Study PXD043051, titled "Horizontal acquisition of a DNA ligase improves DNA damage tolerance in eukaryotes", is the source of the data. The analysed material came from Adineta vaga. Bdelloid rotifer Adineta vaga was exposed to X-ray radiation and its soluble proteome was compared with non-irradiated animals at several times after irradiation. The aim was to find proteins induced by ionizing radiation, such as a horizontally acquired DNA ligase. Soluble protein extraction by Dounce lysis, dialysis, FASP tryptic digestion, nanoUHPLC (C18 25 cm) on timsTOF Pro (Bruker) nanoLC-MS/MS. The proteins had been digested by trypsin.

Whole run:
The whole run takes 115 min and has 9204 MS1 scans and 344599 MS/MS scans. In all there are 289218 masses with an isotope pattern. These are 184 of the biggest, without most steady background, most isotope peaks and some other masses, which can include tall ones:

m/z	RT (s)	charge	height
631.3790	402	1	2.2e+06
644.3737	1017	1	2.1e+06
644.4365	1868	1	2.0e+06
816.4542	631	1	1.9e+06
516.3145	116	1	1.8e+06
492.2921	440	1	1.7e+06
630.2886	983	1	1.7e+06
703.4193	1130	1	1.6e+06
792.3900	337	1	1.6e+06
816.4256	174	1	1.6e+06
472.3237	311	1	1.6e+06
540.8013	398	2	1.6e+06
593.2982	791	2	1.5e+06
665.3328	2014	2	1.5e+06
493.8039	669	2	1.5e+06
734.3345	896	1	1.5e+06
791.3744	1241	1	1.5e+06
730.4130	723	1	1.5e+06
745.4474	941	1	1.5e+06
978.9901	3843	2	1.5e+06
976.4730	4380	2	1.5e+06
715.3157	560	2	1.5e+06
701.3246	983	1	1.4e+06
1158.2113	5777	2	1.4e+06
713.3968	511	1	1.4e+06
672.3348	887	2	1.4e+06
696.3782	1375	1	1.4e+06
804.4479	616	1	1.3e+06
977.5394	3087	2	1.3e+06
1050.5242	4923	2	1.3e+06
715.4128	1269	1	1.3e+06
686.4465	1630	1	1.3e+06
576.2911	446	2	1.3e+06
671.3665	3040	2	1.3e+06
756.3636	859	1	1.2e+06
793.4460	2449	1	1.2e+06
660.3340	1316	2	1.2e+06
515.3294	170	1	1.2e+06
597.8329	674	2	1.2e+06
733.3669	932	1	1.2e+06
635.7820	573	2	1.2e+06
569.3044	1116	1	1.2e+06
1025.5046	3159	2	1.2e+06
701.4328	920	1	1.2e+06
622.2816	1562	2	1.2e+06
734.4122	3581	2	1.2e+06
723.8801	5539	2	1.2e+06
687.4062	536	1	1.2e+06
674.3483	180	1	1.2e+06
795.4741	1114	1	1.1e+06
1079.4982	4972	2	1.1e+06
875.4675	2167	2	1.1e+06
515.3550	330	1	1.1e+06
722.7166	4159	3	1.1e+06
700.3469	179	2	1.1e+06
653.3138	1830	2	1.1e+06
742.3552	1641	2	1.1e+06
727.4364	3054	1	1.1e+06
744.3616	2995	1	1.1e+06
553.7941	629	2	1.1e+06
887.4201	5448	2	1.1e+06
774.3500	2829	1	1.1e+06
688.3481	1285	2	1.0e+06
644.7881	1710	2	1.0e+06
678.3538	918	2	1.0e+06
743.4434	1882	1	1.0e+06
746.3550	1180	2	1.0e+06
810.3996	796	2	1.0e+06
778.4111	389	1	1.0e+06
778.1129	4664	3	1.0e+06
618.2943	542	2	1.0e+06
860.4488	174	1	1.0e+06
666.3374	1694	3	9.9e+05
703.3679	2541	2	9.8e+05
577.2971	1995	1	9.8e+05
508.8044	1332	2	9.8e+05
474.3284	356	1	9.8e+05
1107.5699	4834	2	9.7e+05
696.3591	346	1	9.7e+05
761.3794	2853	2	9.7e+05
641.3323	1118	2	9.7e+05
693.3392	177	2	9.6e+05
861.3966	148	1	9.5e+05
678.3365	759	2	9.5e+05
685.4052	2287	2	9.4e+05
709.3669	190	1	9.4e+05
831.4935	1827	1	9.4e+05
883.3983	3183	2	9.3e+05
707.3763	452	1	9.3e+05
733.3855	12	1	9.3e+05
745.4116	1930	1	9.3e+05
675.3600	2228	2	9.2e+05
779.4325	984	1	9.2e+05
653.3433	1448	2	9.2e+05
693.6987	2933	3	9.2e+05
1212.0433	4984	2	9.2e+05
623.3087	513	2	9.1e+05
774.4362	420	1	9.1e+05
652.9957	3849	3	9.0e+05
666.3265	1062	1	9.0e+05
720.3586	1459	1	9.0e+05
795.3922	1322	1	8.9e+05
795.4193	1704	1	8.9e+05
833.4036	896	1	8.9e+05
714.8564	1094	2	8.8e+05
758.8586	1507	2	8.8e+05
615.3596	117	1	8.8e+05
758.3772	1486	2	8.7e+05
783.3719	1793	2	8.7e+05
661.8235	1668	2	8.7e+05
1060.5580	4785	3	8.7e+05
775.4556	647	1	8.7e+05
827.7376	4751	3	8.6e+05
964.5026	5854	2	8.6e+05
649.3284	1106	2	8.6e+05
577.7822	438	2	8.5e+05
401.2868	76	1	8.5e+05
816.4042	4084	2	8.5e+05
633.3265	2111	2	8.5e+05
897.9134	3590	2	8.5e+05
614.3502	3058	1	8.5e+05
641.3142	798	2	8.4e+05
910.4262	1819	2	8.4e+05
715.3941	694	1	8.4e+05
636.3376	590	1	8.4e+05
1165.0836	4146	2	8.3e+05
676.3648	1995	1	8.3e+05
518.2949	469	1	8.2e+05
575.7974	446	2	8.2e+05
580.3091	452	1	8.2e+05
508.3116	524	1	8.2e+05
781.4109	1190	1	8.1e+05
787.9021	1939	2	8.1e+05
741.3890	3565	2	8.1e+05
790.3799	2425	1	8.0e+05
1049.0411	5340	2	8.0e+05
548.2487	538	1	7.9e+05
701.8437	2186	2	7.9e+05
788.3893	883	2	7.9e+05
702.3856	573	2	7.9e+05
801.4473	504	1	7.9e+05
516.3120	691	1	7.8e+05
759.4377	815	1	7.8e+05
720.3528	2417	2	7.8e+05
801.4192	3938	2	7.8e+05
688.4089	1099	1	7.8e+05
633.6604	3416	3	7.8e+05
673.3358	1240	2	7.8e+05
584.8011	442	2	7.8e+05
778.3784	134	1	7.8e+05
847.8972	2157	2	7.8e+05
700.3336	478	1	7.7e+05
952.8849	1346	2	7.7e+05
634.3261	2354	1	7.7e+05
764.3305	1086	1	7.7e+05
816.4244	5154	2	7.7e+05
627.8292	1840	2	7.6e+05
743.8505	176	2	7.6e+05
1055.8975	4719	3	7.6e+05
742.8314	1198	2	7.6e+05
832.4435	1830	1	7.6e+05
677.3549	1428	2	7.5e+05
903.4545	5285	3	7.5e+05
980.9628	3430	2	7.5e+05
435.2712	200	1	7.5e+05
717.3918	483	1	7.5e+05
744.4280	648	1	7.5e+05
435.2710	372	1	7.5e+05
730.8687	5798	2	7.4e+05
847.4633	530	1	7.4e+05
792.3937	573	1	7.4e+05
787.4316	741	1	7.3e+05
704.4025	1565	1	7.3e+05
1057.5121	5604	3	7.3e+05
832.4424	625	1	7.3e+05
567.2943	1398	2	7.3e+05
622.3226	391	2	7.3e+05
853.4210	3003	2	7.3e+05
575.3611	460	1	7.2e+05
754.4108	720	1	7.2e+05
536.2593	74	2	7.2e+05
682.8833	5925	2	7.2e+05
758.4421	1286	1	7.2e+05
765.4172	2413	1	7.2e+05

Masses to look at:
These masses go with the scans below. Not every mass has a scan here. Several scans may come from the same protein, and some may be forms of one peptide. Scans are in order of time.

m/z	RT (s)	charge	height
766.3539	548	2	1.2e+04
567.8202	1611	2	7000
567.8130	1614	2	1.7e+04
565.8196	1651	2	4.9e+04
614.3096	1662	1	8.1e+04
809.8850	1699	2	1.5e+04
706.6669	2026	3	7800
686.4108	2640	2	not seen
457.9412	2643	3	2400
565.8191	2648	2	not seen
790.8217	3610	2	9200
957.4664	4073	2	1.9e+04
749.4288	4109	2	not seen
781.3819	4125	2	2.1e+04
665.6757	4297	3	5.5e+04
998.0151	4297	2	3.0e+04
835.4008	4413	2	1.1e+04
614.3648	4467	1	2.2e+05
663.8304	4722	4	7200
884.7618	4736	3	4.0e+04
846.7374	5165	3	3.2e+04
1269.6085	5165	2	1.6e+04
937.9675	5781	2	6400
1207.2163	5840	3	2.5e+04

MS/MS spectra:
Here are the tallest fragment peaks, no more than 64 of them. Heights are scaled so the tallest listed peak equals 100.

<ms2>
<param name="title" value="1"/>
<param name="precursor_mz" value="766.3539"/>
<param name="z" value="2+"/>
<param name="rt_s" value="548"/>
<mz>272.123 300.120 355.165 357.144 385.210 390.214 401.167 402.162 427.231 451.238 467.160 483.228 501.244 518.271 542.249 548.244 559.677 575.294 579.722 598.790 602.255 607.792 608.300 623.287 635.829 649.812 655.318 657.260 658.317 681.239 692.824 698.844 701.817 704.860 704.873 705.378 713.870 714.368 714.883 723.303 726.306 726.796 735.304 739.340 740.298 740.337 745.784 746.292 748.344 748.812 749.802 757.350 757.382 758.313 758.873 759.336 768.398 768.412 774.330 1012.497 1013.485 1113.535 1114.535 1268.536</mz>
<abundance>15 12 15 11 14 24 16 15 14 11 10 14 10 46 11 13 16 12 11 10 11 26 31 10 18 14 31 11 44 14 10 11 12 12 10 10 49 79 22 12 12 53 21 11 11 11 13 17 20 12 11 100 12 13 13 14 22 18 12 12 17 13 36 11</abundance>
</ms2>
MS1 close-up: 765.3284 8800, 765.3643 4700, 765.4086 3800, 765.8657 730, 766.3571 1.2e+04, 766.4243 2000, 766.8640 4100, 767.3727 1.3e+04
What each peak is:
300.120: b3-H2O+
390.214: y3+
401.167: b4-H2O+
501.244: y4-NH3+
518.271: y4+
598.790: y10-H2O++
607.792: y10++
649.812: y11-NH3++
655.318: y5+
658.317: y11++
692.824: y12-H2O++
746.292: b7-H2O+
757.350: parent-H2O++
768.412: y6+
1012.497: y8+
1113.535: y9+
Peptide call: ESTTTDELHQQSR
Match probability: 99%
Other contenders: none in contention
Protein: High-affinity choline transporter 1 (XAT740_LOCUS32247, A0A815IFX4, Adineta ricciae)

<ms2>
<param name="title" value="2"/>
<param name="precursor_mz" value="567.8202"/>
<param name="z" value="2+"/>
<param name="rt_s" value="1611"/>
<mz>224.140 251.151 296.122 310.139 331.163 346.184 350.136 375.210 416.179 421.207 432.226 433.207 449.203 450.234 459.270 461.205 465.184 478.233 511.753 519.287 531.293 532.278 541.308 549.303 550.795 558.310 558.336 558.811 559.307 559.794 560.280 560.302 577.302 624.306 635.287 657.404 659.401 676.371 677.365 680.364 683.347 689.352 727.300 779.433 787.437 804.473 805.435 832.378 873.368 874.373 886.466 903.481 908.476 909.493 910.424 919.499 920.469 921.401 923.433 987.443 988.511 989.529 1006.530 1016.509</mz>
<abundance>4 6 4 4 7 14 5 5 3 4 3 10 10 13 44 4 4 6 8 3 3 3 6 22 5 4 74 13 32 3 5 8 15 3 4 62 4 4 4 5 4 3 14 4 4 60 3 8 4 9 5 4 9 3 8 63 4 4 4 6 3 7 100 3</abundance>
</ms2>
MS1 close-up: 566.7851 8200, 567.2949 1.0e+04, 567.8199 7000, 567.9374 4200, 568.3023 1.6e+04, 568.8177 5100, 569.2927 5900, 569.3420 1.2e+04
What each peak is:
331.163: b3+
346.184: y3+
350.136: int. SDF
449.203: int. SDFV
450.234: a4+
459.270: y4+
461.205: b4-NH3+
478.233: b4+
541.308: y5-NH3+
549.303: a5+
558.336: y5+
558.811: parent-H2O++
559.307: parent-NH3++
560.280: b5-NH3+
577.302: b5+
657.404: y6+
676.371: b6+
787.437: y7-NH3+
804.473: y7+
886.466: b8-NH3+
903.481: b8+
919.499: y8+
988.511: y9-H2O+
1006.530: y9+
Peptide call: KSDFVVLNGR
Match probability: 99%
Other contenders: none in contention
Protein: Eukaryotic translation initiation factor 5A (IZO911_LOCUS25141, A0A818M991, Adineta steineri)

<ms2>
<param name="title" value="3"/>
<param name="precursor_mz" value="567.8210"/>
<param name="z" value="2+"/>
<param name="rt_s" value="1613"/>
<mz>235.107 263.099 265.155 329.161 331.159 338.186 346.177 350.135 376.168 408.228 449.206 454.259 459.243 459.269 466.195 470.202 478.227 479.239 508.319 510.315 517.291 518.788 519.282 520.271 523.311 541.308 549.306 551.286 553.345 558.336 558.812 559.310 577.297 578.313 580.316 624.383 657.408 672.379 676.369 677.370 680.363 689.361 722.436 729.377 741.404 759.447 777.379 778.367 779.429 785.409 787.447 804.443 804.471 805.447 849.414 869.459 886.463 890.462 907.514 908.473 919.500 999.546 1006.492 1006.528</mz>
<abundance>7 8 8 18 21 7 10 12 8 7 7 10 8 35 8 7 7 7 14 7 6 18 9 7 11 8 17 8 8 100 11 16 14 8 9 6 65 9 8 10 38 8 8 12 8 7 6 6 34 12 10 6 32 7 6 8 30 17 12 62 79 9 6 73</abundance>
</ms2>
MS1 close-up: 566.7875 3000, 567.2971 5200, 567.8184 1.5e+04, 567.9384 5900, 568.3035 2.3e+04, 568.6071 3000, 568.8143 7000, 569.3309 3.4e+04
The same precursor as scan 2 and at about the same time. Shared peaks include scan 2's b6+, y3+, y4+, y5+, y6+, y7+, y8+ and y9+.
What each peak is:
329.161: y3-NH3+
331.159: b3+
346.177: y3+
350.135: int. SDF
459.269: y4+
478.227: b4+
541.308: y5-NH3+
549.306: a5+
558.336: y5+
558.812: parent-H2O++
559.310: parent-NH3++
577.297: b5+
657.408: y6+
676.369: b6+
787.447: y7-NH3+
804.471: y7+
886.463: b8-NH3+
919.500: y8+
1006.528: y9+
Peptide call: KSDFVVLNGR
Match probability: 99%
Other contenders: none in contention
Protein: Eukaryotic translation initiation factor 5A (IZO911_LOCUS25141, A0A818M991, Adineta steineri)

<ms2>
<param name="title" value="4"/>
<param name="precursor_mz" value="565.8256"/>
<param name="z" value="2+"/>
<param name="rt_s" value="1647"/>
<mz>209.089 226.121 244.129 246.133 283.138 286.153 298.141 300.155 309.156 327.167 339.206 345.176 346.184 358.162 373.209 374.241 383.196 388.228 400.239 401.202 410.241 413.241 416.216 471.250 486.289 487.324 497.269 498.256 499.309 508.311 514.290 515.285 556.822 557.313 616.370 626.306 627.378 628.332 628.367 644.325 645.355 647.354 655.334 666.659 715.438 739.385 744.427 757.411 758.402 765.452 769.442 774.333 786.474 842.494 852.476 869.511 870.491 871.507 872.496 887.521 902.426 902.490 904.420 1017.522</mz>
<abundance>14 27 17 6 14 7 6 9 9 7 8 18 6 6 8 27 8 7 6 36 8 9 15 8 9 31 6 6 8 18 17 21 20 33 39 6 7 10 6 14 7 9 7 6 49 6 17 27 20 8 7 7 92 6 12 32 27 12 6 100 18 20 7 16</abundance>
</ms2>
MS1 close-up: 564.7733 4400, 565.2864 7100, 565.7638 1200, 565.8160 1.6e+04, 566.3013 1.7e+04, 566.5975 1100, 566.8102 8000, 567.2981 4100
What each peak is:
226.121: b2-H2O+
244.129: b2+
300.155: int. AVE
327.167: b3-H2O+
345.176: b3+
374.241: y3+
401.202: int. TAVE
413.241: int. AVEL
416.216: b4+
487.324: y4+
497.269: b5-H2O+
498.256: b5-NH3+
499.309: y9-H2O++
508.311: y9++
515.285: b5+
556.822: parent-H2O++
557.313: parent-NH3++
616.370: y5+
644.325: b6+
715.438: y6+
757.411: b7+
769.442: y7-NH3+
786.474: y7+
842.494: a8+
852.476: b8-H2O+
869.511: y8-H2O+
870.491: b8+
887.521: y8+
Peptide call: DKTAVELLNK
Match probability: 99%
Other contenders: none in contention
Protein: Serine/threonine-protein phosphatase (XAT740_LOCUS46148, A0A815ZUX3, Adineta ricciae)

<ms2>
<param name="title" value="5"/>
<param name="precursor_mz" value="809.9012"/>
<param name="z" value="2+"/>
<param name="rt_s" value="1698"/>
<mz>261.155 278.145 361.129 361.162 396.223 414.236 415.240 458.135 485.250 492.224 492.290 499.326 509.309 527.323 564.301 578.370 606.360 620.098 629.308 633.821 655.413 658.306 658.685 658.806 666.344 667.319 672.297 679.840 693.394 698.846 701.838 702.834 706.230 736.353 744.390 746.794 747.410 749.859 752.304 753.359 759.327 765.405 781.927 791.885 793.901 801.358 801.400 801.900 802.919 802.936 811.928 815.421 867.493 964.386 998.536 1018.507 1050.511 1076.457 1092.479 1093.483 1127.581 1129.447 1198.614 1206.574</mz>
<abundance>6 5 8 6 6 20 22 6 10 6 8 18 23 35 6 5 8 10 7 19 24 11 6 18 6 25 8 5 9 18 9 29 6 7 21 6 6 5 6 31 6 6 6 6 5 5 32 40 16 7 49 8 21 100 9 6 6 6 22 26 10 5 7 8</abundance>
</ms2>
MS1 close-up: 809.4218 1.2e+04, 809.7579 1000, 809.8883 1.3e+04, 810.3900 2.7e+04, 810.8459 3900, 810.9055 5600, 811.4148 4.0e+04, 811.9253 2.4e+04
What each peak is:
261.155: y2+
396.223: b4-H2O+
414.236: b4+
492.224: y4+
499.326: a5+
509.309: b5-H2O+
527.323: b5+
655.413: b6+
658.306: y11-H2O++
658.806: y11-NH3++
667.319: y11++
702.834: y12++
752.304: y6+
753.359: y13++
867.493: b8+
964.386: y8+
998.536: b9+
1092.479: y9+
1093.483: y9+ isotope
1127.581: b10+
1198.614: b11+
Peptide call: LTAQIKPDMEAC(+57.02)NK
Match probability: 99%
Other contenders: none in contention
Protein: Pre-mRNA-splicing factor SYF2 (BJG266_LOCUS6401, A0A814H8V1, Adineta steineri)

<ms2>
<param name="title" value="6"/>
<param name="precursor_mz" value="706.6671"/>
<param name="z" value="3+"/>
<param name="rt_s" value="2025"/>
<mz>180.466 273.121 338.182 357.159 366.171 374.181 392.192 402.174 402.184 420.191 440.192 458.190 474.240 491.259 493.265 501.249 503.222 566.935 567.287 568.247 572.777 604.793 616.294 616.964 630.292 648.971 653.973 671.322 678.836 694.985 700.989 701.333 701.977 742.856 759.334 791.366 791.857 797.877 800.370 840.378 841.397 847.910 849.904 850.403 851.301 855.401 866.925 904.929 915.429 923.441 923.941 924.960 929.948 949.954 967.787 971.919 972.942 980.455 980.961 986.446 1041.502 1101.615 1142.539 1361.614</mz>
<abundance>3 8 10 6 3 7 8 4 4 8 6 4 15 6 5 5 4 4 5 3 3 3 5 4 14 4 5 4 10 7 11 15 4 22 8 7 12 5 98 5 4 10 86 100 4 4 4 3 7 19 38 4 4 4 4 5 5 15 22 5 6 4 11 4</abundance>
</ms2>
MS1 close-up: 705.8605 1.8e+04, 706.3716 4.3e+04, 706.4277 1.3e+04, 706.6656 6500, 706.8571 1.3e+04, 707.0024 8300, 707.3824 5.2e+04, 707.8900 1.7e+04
What each peak is: no assignments
Peptide call: not identified

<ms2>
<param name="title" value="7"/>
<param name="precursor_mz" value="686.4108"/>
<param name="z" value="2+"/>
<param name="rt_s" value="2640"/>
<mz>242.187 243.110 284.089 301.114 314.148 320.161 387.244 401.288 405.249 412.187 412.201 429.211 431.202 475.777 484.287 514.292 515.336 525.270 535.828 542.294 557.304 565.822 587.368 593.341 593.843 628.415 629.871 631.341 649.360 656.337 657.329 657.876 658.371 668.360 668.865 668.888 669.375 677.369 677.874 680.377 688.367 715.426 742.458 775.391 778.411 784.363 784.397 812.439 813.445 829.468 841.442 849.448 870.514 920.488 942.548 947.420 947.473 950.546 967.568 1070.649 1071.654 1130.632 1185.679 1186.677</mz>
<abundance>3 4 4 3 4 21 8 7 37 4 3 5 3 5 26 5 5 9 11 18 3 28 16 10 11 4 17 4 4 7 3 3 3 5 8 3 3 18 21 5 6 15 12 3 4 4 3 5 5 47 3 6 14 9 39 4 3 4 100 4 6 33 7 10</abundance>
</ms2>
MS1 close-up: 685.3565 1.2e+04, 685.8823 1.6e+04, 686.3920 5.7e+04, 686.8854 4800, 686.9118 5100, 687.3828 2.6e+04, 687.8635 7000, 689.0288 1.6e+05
What each peak is:
242.187: b2+
243.110: int. QN
387.244: b3-H2O+
401.288: y3+
405.249: b3+
475.777: y8-NH3++
484.287: y8++
515.336: y4+
557.304: y9-NH3++
565.822: y9++
628.415: y5+
629.871: y10++
680.377: int. PQNINL
742.458: y6+
870.514: y7+
950.546: y8-NH3+
967.568: y8+
1130.632: y9+
Peptide call: IKYPQNINLLR
Match probability: 99%
Other contenders: none in contention
Protein: Serine/threonine-protein phosphatase (XAT740_LOCUS46148, A0A815ZUX3, Adineta ricciae)

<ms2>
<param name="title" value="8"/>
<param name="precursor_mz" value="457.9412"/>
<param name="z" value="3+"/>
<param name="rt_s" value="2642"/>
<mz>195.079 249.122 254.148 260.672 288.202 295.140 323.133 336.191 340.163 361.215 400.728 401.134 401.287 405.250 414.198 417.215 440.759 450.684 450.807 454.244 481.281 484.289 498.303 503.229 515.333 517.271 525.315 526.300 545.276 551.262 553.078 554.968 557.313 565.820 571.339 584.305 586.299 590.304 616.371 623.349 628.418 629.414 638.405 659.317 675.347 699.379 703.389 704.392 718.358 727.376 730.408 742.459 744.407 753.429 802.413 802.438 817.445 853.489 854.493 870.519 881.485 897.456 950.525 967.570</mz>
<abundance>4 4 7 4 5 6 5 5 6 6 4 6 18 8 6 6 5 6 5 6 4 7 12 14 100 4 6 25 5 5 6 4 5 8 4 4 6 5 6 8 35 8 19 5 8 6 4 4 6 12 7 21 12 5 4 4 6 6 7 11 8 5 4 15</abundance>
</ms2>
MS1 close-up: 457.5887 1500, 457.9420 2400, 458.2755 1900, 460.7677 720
Same neutral mass as scan 7, at another charge and at about the same time. Recurring here: scan 7's y3+, y4+, y5+, y6+, y7+, y8+, y8++ and y9++.
What each peak is:
288.202: y2+
340.163: int. PQN
401.287: y3+
405.250: b3+
484.289: y8++
498.303: y4-NH3+
503.229: int. YPQN
515.333: y4+
557.313: y9-NH3++
565.820: y9++
628.418: y5+
727.376: b6-NH3+
742.459: y6+
744.407: b6+
853.489: y7-NH3+
854.493: y7-NH3+ isotope
870.519: y7+
967.570: y8+
Peptide call: IKYPQNINLLR
Match probability: 99%
Other contenders: none in contention
Protein: Serine/threonine-protein phosphatase (XAT740_LOCUS46148, A0A815ZUX3, Adineta ricciae)

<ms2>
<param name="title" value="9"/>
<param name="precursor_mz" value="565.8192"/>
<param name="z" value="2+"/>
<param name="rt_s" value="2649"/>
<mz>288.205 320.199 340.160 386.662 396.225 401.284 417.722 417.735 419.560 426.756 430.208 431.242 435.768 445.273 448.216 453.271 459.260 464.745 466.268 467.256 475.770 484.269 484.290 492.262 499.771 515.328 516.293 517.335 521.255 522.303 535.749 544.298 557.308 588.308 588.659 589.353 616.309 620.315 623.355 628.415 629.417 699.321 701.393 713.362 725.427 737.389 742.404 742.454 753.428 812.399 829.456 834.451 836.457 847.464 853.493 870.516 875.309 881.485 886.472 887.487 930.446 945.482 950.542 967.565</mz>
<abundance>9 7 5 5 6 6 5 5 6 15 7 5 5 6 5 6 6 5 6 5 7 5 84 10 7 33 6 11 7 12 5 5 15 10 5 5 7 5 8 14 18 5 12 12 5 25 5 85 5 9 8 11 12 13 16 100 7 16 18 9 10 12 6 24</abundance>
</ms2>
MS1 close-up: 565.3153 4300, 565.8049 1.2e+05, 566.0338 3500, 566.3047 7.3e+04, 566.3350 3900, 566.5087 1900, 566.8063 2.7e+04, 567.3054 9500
Against scan 8, the neutral mass is about 241.18 Da lighter. Shared peaks include that scan's y2+, y3+, y4+, y5+, y6+, y7+, y8+ and y8++.
What each peak is:
288.205: y2+
340.160: int. PQN
401.284: y3+
435.768: y7++
475.770: y8-NH3++
484.290: y8++
515.328: y4+
557.308: parent-NH3++
616.309: b5+
628.415: y5+
725.427: y6-NH3+
742.454: y6+
853.493: y7-NH3+
870.516: y7+
950.542: y8-NH3+
967.565: y8+
Peptide call: YPQNINLLR
Match probability: 99%
Other contenders: none in contention
Protein: Serine/threonine-protein phosphatase (XAT740_LOCUS46148, A0A815ZUX3, Adineta ricciae)
Probably mixed in: FPGQLNADLR, 2+, precursor 565.80. Ions: b4+ 430.208, y5+ 588.308, y6+ 701.393, y7+ 829.456, y8+ 886.472

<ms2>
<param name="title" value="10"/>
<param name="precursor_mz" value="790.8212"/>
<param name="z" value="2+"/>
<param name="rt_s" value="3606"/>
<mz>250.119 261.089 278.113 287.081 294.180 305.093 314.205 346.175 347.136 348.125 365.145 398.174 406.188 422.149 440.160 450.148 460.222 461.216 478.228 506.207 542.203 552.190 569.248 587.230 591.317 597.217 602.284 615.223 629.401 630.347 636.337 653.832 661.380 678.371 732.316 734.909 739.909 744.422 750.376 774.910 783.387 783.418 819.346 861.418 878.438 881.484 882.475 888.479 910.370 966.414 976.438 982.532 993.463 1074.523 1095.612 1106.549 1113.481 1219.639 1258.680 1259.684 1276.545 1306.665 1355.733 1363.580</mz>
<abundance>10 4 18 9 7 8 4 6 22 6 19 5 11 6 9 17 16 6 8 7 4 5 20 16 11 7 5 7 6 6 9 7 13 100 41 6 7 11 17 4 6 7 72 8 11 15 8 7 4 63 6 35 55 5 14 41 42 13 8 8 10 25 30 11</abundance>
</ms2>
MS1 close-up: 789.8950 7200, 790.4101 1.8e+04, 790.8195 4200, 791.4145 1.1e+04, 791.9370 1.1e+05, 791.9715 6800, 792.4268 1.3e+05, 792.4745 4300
What each peak is:
287.081: b3-H2O+
305.093: b3+
398.174: int. SYF
406.188: y3+
450.148: b4-H2O+
569.248: y4+
587.230: a5+
597.217: b5-H2O+
615.223: b5+
732.316: y5+
819.346: y6+
966.414: y7+
1113.481: y8+
1276.545: y9+
1363.580: y10+
Peptide call: GC(+57.02)SYFFSYYAC(+57.02)R
Match probability: 99%
Other contenders: none in contention
Protein: Serine/threonine-protein phosphatase (XAT740_LOCUS46148, A0A815ZUX3, Adineta ricciae)

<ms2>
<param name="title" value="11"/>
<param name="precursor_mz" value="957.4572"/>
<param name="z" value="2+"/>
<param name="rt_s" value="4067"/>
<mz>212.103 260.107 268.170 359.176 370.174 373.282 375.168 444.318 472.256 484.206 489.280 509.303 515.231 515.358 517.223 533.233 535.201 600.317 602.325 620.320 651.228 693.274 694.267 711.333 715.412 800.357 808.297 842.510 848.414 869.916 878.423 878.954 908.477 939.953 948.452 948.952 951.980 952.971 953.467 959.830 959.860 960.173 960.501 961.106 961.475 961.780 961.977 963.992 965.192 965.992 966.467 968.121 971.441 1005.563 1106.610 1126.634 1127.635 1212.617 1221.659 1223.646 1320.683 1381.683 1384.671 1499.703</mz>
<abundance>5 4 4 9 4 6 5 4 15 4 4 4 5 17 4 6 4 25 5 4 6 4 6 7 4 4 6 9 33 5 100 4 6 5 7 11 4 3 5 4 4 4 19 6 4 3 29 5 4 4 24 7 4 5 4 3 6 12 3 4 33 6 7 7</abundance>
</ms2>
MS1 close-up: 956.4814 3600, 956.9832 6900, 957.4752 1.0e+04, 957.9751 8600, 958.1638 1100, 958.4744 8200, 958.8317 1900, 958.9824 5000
What each peak is:
370.174: b4+
373.282: y3+
375.168: int. PNY
444.318: y4+
515.231: b5-H2O+
515.358: y5+
533.233: b5+
535.201: int. PNYC(+57.02)
602.325: y11-H2O++
693.274: b6+
808.297: b7+
842.510: y8+
869.916: y15-NH3++
878.423: y15++
948.452: parent-H2O++
948.952: parent-NH3++
1005.563: y9+
1106.610: y10+
1221.659: y11+
1381.683: y12+
Peptide call: SAPNYC(+57.02)DTYNNVAAILK
Match probability: 99%
Other contenders: none in contention
Protein: Serine/threonine-protein phosphatase (XAT740_LOCUS46148, A0A815ZUX3, Adineta ricciae)

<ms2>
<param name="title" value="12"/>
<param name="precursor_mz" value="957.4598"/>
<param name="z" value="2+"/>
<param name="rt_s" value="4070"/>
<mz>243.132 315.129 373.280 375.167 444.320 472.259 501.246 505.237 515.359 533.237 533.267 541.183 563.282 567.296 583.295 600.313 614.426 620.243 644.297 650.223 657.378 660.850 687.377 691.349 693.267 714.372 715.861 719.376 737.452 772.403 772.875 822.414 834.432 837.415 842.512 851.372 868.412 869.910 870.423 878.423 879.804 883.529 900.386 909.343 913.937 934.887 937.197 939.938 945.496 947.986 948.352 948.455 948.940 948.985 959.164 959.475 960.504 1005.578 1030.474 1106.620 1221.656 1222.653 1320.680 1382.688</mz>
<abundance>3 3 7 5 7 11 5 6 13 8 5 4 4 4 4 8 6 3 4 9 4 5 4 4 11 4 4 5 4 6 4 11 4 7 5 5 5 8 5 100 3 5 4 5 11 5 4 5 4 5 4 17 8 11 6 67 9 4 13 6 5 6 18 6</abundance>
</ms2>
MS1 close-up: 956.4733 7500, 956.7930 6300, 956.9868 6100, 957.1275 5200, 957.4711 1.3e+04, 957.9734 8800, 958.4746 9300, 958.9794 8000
The same precursor as scan 11 and at about the same time. Recurring here: that scan's y3+, y4+, y5+, y8+, y9+, y10+, y11+ and y15++.
What each peak is:
373.280: y3+
375.167: int. PNY
444.320: y4+
515.359: y5+
533.237: b5+
614.426: y6+
650.223: int. PNYC(+57.02)D
691.349: y12++
693.267: b6+
772.875: y13++
842.512: y8+
869.910: y15-NH3++
878.423: y15++
909.343: b8+
913.937: y16++
948.455: parent-H2O++
948.940: parent-NH3++
1005.578: y9+
1106.620: y10+
1221.656: y11+
1222.653: y11+ isotope
Peptide call: SAPNYC(+57.02)DTYNNVAAILK
Match probability: 99%
Other contenders: none in contention
Protein: Serine/threonine-protein phosphatase (XAT740_LOCUS46148, A0A815ZUX3, Adineta ricciae)

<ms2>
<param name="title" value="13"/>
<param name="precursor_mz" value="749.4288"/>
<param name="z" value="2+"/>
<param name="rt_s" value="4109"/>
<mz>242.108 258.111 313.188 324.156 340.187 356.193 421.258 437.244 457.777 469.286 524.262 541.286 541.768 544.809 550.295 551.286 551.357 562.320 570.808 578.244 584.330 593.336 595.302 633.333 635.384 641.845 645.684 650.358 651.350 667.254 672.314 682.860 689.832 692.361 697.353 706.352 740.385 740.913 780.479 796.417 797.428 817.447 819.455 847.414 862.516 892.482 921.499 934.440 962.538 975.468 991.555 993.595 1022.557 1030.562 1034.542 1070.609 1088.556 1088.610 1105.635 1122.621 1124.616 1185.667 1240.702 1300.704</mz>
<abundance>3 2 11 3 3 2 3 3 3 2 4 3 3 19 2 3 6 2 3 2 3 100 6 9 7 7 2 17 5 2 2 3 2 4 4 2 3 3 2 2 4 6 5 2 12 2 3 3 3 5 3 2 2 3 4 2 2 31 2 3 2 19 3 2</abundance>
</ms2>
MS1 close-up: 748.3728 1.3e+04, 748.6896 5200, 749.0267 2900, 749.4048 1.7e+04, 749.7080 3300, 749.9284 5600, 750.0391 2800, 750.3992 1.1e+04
What each peak is:
313.188: b3+
324.156: int. PPE
340.187: int. PEL
421.258: y3+
544.809: y9++
551.286: int. PPELN
584.330: y10-H2O++
593.336: y10++
635.384: y5+
641.845: y11-NH3++
650.358: y11++
740.913: parent-NH3++
862.516: y7+
991.555: y8+
1070.609: y9-H2O+
1088.610: y9+
1185.667: y10+
Peptide call: VVNPPELNTIVFR
Match probability: 95%
Other contenders: none in contention
Protein: Uncharacterized protein (XAT740_LOCUS25687, A0A814Z4F3, Adineta ricciae)

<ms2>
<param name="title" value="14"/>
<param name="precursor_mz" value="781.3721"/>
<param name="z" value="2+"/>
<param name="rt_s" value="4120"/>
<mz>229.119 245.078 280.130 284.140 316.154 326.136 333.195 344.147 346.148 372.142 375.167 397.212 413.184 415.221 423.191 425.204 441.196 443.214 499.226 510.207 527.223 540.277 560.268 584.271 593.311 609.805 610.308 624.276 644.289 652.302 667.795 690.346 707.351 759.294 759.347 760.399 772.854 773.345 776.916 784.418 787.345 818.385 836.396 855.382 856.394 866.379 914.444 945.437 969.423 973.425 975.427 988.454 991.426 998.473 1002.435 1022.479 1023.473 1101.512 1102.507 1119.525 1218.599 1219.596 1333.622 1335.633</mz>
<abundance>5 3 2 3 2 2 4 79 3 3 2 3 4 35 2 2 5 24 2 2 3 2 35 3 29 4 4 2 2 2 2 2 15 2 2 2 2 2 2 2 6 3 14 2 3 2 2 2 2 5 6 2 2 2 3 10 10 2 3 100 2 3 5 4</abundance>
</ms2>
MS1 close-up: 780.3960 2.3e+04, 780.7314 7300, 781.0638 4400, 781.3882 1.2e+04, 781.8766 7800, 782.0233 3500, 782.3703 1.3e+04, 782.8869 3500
What each peak is:
229.119: b2+
316.154: a3+
326.136: b3-H2O+
344.147: b3+
425.204: b4-H2O+
443.214: b4+
540.277: b5+
560.268: y10++
609.805: y11++
610.308: y11++ isotope
690.346: y7-NH3+
707.351: y7+
772.854: parent-NH3++
818.385: y8-H2O+
836.396: y8+
855.382: b7+
1022.479: y9+
1101.512: y10-H2O+
1102.507: y10-NH3+
1119.525: y10+
1218.599: y11+
1333.622: y12+
Peptide call: EVDVPWEGSTSSIR
Match probability: 45%
Other contenders: EVDVWPEGSTSSIR - 25%; anything else - 30%
The peaks leave doubt about the order of one residue pair.

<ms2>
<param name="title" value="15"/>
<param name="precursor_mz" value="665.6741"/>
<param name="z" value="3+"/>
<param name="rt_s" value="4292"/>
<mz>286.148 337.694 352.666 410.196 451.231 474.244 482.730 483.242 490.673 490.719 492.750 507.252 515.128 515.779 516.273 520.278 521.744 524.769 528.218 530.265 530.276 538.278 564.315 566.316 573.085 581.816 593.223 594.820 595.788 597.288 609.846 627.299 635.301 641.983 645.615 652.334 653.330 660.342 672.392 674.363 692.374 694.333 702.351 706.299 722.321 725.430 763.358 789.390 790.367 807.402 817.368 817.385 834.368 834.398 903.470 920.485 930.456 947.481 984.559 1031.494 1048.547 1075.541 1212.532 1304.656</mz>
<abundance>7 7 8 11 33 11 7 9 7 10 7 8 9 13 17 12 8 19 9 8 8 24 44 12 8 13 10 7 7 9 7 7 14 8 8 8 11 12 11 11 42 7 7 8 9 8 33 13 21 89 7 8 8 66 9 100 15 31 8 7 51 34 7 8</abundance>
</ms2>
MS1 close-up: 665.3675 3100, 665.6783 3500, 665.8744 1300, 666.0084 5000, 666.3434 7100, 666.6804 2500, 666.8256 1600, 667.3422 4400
What each peak is:
286.148: y2-H2O+
451.231: y3+
474.244: b8++
515.779: y8-H2O++
520.278: b4+
524.769: y8++
538.278: b9++
564.315: y4+
594.820: b10++
635.301: b5+
652.334: b11++
674.363: y5-H2O+
692.374: y5+
763.358: b6+
789.390: y6-H2O+
790.367: y6-NH3+
807.402: y6+
817.368: b7-NH3+
834.398: b7+
903.470: y7-NH3+
920.485: y7+
930.456: b8-NH3+
947.481: b8+
1048.547: y8+
1075.541: b9+
Peptide call: IKDYDQALQLDQIFER
Match probability: 99%
Other contenders: none in contention
Protein: Serine/threonine-protein phosphatase (XAT740_LOCUS46148, A0A815ZUX3, Adineta ricciae)

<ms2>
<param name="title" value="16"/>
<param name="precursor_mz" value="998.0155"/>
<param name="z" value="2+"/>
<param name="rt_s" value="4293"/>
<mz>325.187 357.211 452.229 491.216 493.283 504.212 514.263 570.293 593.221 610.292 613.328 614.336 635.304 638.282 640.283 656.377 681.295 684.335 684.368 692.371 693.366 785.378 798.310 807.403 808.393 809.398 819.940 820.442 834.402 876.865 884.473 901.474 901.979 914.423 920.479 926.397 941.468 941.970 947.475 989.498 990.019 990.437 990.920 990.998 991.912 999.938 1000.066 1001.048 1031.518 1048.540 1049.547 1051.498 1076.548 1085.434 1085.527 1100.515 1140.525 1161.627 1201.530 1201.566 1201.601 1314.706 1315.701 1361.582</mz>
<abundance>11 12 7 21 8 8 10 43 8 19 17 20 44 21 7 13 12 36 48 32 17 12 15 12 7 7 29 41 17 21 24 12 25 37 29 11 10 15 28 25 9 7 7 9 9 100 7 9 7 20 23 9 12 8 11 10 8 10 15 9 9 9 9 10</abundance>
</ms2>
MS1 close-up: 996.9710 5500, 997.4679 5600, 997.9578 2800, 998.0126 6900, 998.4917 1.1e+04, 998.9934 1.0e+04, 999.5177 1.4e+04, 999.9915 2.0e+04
Same neutral mass as scan 15, at another charge and at about the same time. The peaks in common include that scan's b5+, b7+, b8+, y5+, y6+, y7+ and y8+.
What each peak is:
357.211: b3+
635.304: b5+
692.371: y5+
807.403: y6+
834.402: b7+
920.479: y7+
941.468: y15++
941.970: y15++ isotope
947.475: b8+
989.498: parent-NH3++
1031.518: y8-NH3+
1048.540: y8+
1049.547: y8+ isotope
1161.627: y9+
Peptide call: IKDYDQALQLDQIFER
Match probability: 99%
Other contenders: none in contention
Protein: Serine/threonine-protein phosphatase (XAT740_LOCUS46148, A0A815ZUX3, Adineta ricciae)

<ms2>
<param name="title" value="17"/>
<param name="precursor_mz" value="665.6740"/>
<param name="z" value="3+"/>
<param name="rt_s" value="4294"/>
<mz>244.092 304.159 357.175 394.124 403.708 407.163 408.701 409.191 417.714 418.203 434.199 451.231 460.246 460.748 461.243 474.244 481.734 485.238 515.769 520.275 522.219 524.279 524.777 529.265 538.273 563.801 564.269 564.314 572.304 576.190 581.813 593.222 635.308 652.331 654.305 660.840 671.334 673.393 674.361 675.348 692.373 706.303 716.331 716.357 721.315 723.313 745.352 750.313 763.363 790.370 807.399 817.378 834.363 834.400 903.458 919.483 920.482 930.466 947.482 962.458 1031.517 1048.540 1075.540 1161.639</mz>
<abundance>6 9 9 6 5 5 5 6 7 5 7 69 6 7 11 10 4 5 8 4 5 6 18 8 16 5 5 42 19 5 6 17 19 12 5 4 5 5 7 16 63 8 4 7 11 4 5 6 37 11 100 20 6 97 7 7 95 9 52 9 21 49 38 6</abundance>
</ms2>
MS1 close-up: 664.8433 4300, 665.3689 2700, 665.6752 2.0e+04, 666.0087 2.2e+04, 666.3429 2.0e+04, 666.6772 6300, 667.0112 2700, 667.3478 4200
Same precursor as scan 15 and at about the same time. The peaks in common include scan 15's b11++, y3+, y4+, y5+, y6+, y7+, y8+ and y8++.
What each peak is:
244.092: int. DQ
304.159: y2+
357.175: int. QLD
394.124: int. DYD
408.701: b7-H2O++
409.191: b7-NH3++
434.199: y3-NH3+
451.231: y3+
460.748: y7++
474.244: b8++
485.238: int. QLDQ
515.769: y8-H2O++
520.275: b4+
522.219: int. KDYD
524.777: y8++
529.265: b9-H2O++
538.273: b9++
564.314: y4+
572.304: y9-H2O++
635.308: b5+
652.331: b11++
674.361: y5-H2O+
675.348: y5-NH3+
692.373: y5+
716.357: b12++
745.352: b6-H2O+
763.363: b6+
790.370: y6-NH3+
807.399: y6+
817.378: b7-NH3+
834.400: b7+
903.458: y7-NH3+
919.483: a8+
920.482: y7+
930.466: b8-NH3+
947.482: b8+
1031.517: y8-NH3+
1048.540: y8+
1075.540: b9+
1161.639: y9+
Peptide call: IKDYDQALQLDQIFER
Match probability: 99%
Other contenders: none in contention
Protein: Serine/threonine-protein phosphatase (XAT740_LOCUS46148, A0A815ZUX3, Adineta ricciae)

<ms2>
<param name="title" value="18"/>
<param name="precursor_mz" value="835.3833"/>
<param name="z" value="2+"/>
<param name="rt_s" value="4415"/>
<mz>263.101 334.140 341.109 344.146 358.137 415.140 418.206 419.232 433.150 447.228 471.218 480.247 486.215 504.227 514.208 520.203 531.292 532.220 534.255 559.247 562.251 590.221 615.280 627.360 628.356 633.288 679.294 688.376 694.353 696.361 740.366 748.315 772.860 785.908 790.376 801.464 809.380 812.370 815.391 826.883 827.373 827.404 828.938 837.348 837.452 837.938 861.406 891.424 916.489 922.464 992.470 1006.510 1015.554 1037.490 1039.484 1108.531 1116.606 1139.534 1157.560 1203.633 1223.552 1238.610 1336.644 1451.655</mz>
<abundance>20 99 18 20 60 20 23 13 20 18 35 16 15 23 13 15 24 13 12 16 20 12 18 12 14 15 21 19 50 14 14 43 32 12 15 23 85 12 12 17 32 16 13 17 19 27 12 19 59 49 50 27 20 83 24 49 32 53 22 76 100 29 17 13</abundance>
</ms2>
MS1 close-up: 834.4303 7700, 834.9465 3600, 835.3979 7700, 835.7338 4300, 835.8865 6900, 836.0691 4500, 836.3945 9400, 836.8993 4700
What each peak is:
263.101: int. FD
334.140: b3+
344.146: int. DID
418.206: y3+
419.232: a4+
447.228: b4+
531.292: y4+
534.255: a5+
562.251: b5+
615.280: b6-H2O+
633.288: b6+
694.353: y5+
748.315: b7+
809.380: y6+
826.883: parent-NH3++
861.406: b8+
922.464: y7+
1037.490: y8+
1108.531: y9+
1223.552: y10+
1336.644: y11+
1451.655: y12+
Peptide call: AFDIDADIDYINER
Match probability: 90%
Other contenders: none in contention
Protein: Pre-mRNA-splicing factor SYF2 (BJG266_LOCUS6401, A0A814H8V1, Adineta steineri)

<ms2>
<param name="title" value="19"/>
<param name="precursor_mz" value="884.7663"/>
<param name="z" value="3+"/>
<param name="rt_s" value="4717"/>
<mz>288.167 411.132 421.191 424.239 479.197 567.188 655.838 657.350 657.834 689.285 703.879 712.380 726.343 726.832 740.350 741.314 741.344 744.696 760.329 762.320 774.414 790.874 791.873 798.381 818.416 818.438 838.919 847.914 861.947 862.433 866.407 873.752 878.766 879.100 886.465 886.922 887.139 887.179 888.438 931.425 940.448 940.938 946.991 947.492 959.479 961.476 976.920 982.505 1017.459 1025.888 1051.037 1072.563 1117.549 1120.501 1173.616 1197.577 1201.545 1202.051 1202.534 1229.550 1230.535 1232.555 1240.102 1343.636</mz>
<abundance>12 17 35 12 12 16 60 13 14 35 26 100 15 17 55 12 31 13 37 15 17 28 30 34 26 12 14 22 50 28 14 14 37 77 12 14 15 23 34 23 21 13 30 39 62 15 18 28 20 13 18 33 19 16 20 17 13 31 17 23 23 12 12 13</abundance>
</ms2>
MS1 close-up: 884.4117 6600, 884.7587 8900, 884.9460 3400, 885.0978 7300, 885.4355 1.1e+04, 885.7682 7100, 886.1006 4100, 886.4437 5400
What each peak is: no assignments
Peptide call: no confident match

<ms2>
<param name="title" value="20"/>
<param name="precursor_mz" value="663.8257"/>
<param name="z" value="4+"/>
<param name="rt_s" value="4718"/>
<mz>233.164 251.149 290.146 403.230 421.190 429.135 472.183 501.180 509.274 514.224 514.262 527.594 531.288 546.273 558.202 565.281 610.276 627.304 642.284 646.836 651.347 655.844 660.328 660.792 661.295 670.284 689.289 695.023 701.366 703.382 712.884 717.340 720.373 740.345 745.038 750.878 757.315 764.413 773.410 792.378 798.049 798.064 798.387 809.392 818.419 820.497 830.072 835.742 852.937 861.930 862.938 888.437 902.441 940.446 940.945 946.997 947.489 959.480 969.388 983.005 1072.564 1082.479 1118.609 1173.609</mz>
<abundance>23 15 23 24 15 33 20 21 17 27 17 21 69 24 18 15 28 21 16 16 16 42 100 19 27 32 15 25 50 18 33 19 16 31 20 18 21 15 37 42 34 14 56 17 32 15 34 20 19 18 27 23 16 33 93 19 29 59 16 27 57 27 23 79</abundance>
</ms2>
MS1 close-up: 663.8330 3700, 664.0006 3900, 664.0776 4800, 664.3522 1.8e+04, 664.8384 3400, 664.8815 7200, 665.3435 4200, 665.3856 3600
What each peak is: no assignments
Peptide call: not identified

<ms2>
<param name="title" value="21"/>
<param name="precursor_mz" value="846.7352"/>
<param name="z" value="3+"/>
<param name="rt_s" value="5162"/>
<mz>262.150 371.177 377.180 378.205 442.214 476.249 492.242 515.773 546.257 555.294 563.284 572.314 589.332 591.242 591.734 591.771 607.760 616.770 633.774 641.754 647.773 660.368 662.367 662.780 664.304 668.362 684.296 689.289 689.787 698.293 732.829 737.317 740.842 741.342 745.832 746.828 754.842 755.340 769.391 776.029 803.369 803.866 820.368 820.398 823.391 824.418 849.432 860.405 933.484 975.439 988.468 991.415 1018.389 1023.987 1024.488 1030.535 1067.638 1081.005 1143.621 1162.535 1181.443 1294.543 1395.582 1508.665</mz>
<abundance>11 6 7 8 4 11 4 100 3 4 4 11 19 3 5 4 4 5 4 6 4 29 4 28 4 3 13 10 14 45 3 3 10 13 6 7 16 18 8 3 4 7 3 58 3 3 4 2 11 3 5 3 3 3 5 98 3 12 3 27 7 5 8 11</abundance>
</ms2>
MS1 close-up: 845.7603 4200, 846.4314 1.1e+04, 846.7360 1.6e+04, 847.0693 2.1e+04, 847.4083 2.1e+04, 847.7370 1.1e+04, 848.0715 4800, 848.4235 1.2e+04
What each peak is:
262.150: y2+
371.177: int. PIC(+57.02)
377.180: y3+
378.205: b3+
442.214: int. PIC(+57.02)A
476.249: y4+
492.242: b4+
515.773: y9++
546.257: b5-NH3+
555.294: int. PIC(+57.02)AL
563.284: b5+
572.314: y10++
589.332: y5+
660.368: y6+
662.780: b11++
689.289: b12-H2O++
689.787: b12-NH3++
698.293: b12++
745.832: b13-H2O++
754.842: b13++
755.340: b13++ isotope
803.369: b14++
820.398: y7+
933.484: y8+
975.439: b17++
988.468: y17++
991.415: b8+
1023.987: y18++
1024.488: y18++ isotope
1030.535: y9+
1081.005: y19++
1143.621: y10+
1162.535: y20++
1395.582: b12+
1508.665: b13+
Peptide call: TLYNAC(+57.02)MHAFDALPIC(+57.02)ALVDSR
Match probability: 99%
Other contenders: none in contention
Protein: Serine/threonine-protein phosphatase (XAT740_LOCUS46148, A0A815ZUX3, Adineta ricciae)

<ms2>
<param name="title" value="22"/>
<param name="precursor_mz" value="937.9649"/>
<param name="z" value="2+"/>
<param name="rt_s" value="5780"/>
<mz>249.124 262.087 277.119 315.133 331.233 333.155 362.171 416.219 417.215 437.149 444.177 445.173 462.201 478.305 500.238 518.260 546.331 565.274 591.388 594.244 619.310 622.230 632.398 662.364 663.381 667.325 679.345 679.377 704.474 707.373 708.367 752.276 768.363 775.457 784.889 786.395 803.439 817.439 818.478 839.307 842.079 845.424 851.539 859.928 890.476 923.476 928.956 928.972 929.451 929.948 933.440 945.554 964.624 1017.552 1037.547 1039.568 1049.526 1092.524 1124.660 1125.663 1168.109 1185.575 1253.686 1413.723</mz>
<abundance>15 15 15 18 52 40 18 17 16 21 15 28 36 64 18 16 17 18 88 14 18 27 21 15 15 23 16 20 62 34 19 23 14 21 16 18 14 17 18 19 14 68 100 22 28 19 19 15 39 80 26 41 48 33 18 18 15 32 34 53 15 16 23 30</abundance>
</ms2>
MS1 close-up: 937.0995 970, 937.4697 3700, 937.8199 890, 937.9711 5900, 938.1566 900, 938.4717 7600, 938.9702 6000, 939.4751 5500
What each peak is:
249.124: int. FE-CO
277.119: int. FE
331.233: y3+
333.155: b3+
437.149: int. FEC(+57.02)
445.173: b4-NH3+
462.201: b4+
478.305: y4+
591.388: y5+
622.230: b5+
704.474: y6+
707.373: y11++
845.424: y13++
851.539: y7+
928.956: parent-H2O++
929.451: parent-NH3++
929.948: parent-NH3++ isotope
964.624: y8+
1124.660: y9+
1253.686: y10+
1413.723: y11+
Peptide call: GQFEC(+57.02)EC(+57.02)IFLLFALK
Match probability: 99%
Other contenders: none in contention
Protein: a variant or close relative of Serine/threonine-protein phosphatase (XAT740_LOCUS46148, A0A815ZUX3, Adineta ricciae)

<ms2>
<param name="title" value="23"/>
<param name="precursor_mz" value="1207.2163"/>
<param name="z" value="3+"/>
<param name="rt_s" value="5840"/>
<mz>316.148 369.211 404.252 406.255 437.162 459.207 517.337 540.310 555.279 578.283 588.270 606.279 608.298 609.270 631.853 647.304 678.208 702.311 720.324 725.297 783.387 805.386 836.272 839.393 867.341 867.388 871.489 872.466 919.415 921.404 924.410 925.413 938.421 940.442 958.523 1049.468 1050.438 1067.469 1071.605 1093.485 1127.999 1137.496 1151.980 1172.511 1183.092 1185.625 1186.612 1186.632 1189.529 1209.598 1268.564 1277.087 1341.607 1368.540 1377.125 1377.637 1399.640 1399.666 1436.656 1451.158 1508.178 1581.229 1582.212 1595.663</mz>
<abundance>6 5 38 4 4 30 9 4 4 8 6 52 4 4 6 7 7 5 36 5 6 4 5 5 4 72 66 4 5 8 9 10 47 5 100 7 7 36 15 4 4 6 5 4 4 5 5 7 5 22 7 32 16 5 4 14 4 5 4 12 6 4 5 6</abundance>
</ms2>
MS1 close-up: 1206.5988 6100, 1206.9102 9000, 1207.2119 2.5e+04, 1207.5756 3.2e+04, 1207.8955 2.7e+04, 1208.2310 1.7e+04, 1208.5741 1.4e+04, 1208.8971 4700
What each peak is:
316.148: int. SLD
369.211: int. PIAS
404.252: y4+
459.207: b4+
578.283: a5+
588.270: b5-H2O+
606.279: b5+
647.304: y12++
702.311: b6-H2O+
720.324: b6+
839.393: a7+
867.388: b7+
921.404: b8-NH3+
938.421: b8+
1049.468: b9-H2O+
1050.438: b9-NH3+
1067.469: b9+
1127.999: y21-NH3++
1268.564: y24-NH3++
1277.087: y24++
1341.607: y25++
1377.125: y26++
1377.637: y26++ isotope
1581.229: y29++
Peptide call: (+42.01)-TSLDFNFAEPIASYNDSIDPSM(+15.99)DTSPQDVGSIK
Match probability: 90%
Other contenders: none in contention
Protein: Eukaryotic translation initiation factor 5A (IZO911_LOCUS25141, A0A818M991, Adineta steineri)

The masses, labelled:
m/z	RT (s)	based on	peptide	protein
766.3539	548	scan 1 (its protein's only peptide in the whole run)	ESTTTDELHQQSR	High-affinity choline transporter 1 (A0A815IFX4) (rests on one peptide)
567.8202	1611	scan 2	KSDFVVLNGR	Eukaryotic translation initiation factor 5A (A0A818M991)
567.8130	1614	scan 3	KSDFVVLNGR	Eukaryotic translation initiation factor 5A (A0A818M991)
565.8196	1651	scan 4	DKTAVELLNK	Serine/threonine-protein phosphatase (A0A815ZUX3)
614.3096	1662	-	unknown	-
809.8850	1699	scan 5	LTAQIKPDMEAC(+57.02)NK	Pre-mRNA-splicing factor SYF2 (A0A814H8V1)
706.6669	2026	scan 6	unknown	-
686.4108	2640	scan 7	IKYPQNINLLR	Serine/threonine-protein phosphatase (A0A815ZUX3)
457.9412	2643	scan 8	IKYPQNINLLR	Serine/threonine-protein phosphatase (A0A815ZUX3)
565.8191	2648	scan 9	YPQNINLLR	Serine/threonine-protein phosphatase (A0A815ZUX3)
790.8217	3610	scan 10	GC(+57.02)SYFFSYYAC(+57.02)R	Serine/threonine-protein phosphatase (A0A815ZUX3)
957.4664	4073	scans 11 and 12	SAPNYC(+57.02)DTYNNVAAILK	Serine/threonine-protein phosphatase (A0A815ZUX3)
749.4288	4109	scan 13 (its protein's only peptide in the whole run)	VVNPPELNTIVFR	Uncharacterized protein (A0A814Z4F3) (rests on one peptide)
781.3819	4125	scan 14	EVDVPWEGSTSSIR (only a guess)	-
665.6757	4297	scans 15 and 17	IKDYDQALQLDQIFER	Serine/threonine-protein phosphatase (A0A815ZUX3)
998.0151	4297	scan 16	IKDYDQALQLDQIFER	Serine/threonine-protein phosphatase (A0A815ZUX3)
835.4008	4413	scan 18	AFDIDADIDYINER	Pre-mRNA-splicing factor SYF2 (A0A814H8V1)
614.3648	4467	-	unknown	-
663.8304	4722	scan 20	unknown	-
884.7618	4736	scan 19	unknown	-
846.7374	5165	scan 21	TLYNAC(+57.02)MHAFDALPIC(+57.02)ALVDSR	Serine/threonine-protein phosphatase (A0A815ZUX3)
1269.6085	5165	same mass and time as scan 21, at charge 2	TLYNAC(+57.02)MHAFDALPIC(+57.02)ALVDSR	Serine/threonine-protein phosphatase (A0A815ZUX3)
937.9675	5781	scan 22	GQFEC(+57.02)EC(+57.02)IFLLFALK	a variant or close relative of Serine/threonine-protein phosphatase (A0A815ZUX3)
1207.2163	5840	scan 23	(+42.01)-TSLDFNFAEPIASYNDSIDPSM(+15.99)DTSPQDVGSIK	Eukaryotic translation initiation factor 5A (A0A818M991)

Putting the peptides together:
- Scans 2, 3 and 23: 2 peptides of Eukaryotic translation initiation factor 5A (IZO911_LOCUS25141, A0A818M991, Adineta steineri). These scans cover residues 2-44 of its 165 residues.
- Scans 4, 7, 8, 9, 10, 11, 12, 15, 16, 17, 21 and 22: 8 peptides of Serine/threonine-protein phosphatase (XAT740_LOCUS46148, A0A815ZUX3, Adineta ricciae) or of its close relatives.
- Scans 5 and 18: 2 peptides of Pre-mRNA-splicing factor SYF2 (BJG266_LOCUS6401, A0A814H8V1, Adineta steineri). These scans cover residues 122-135 and 185-198 of its 227 residues.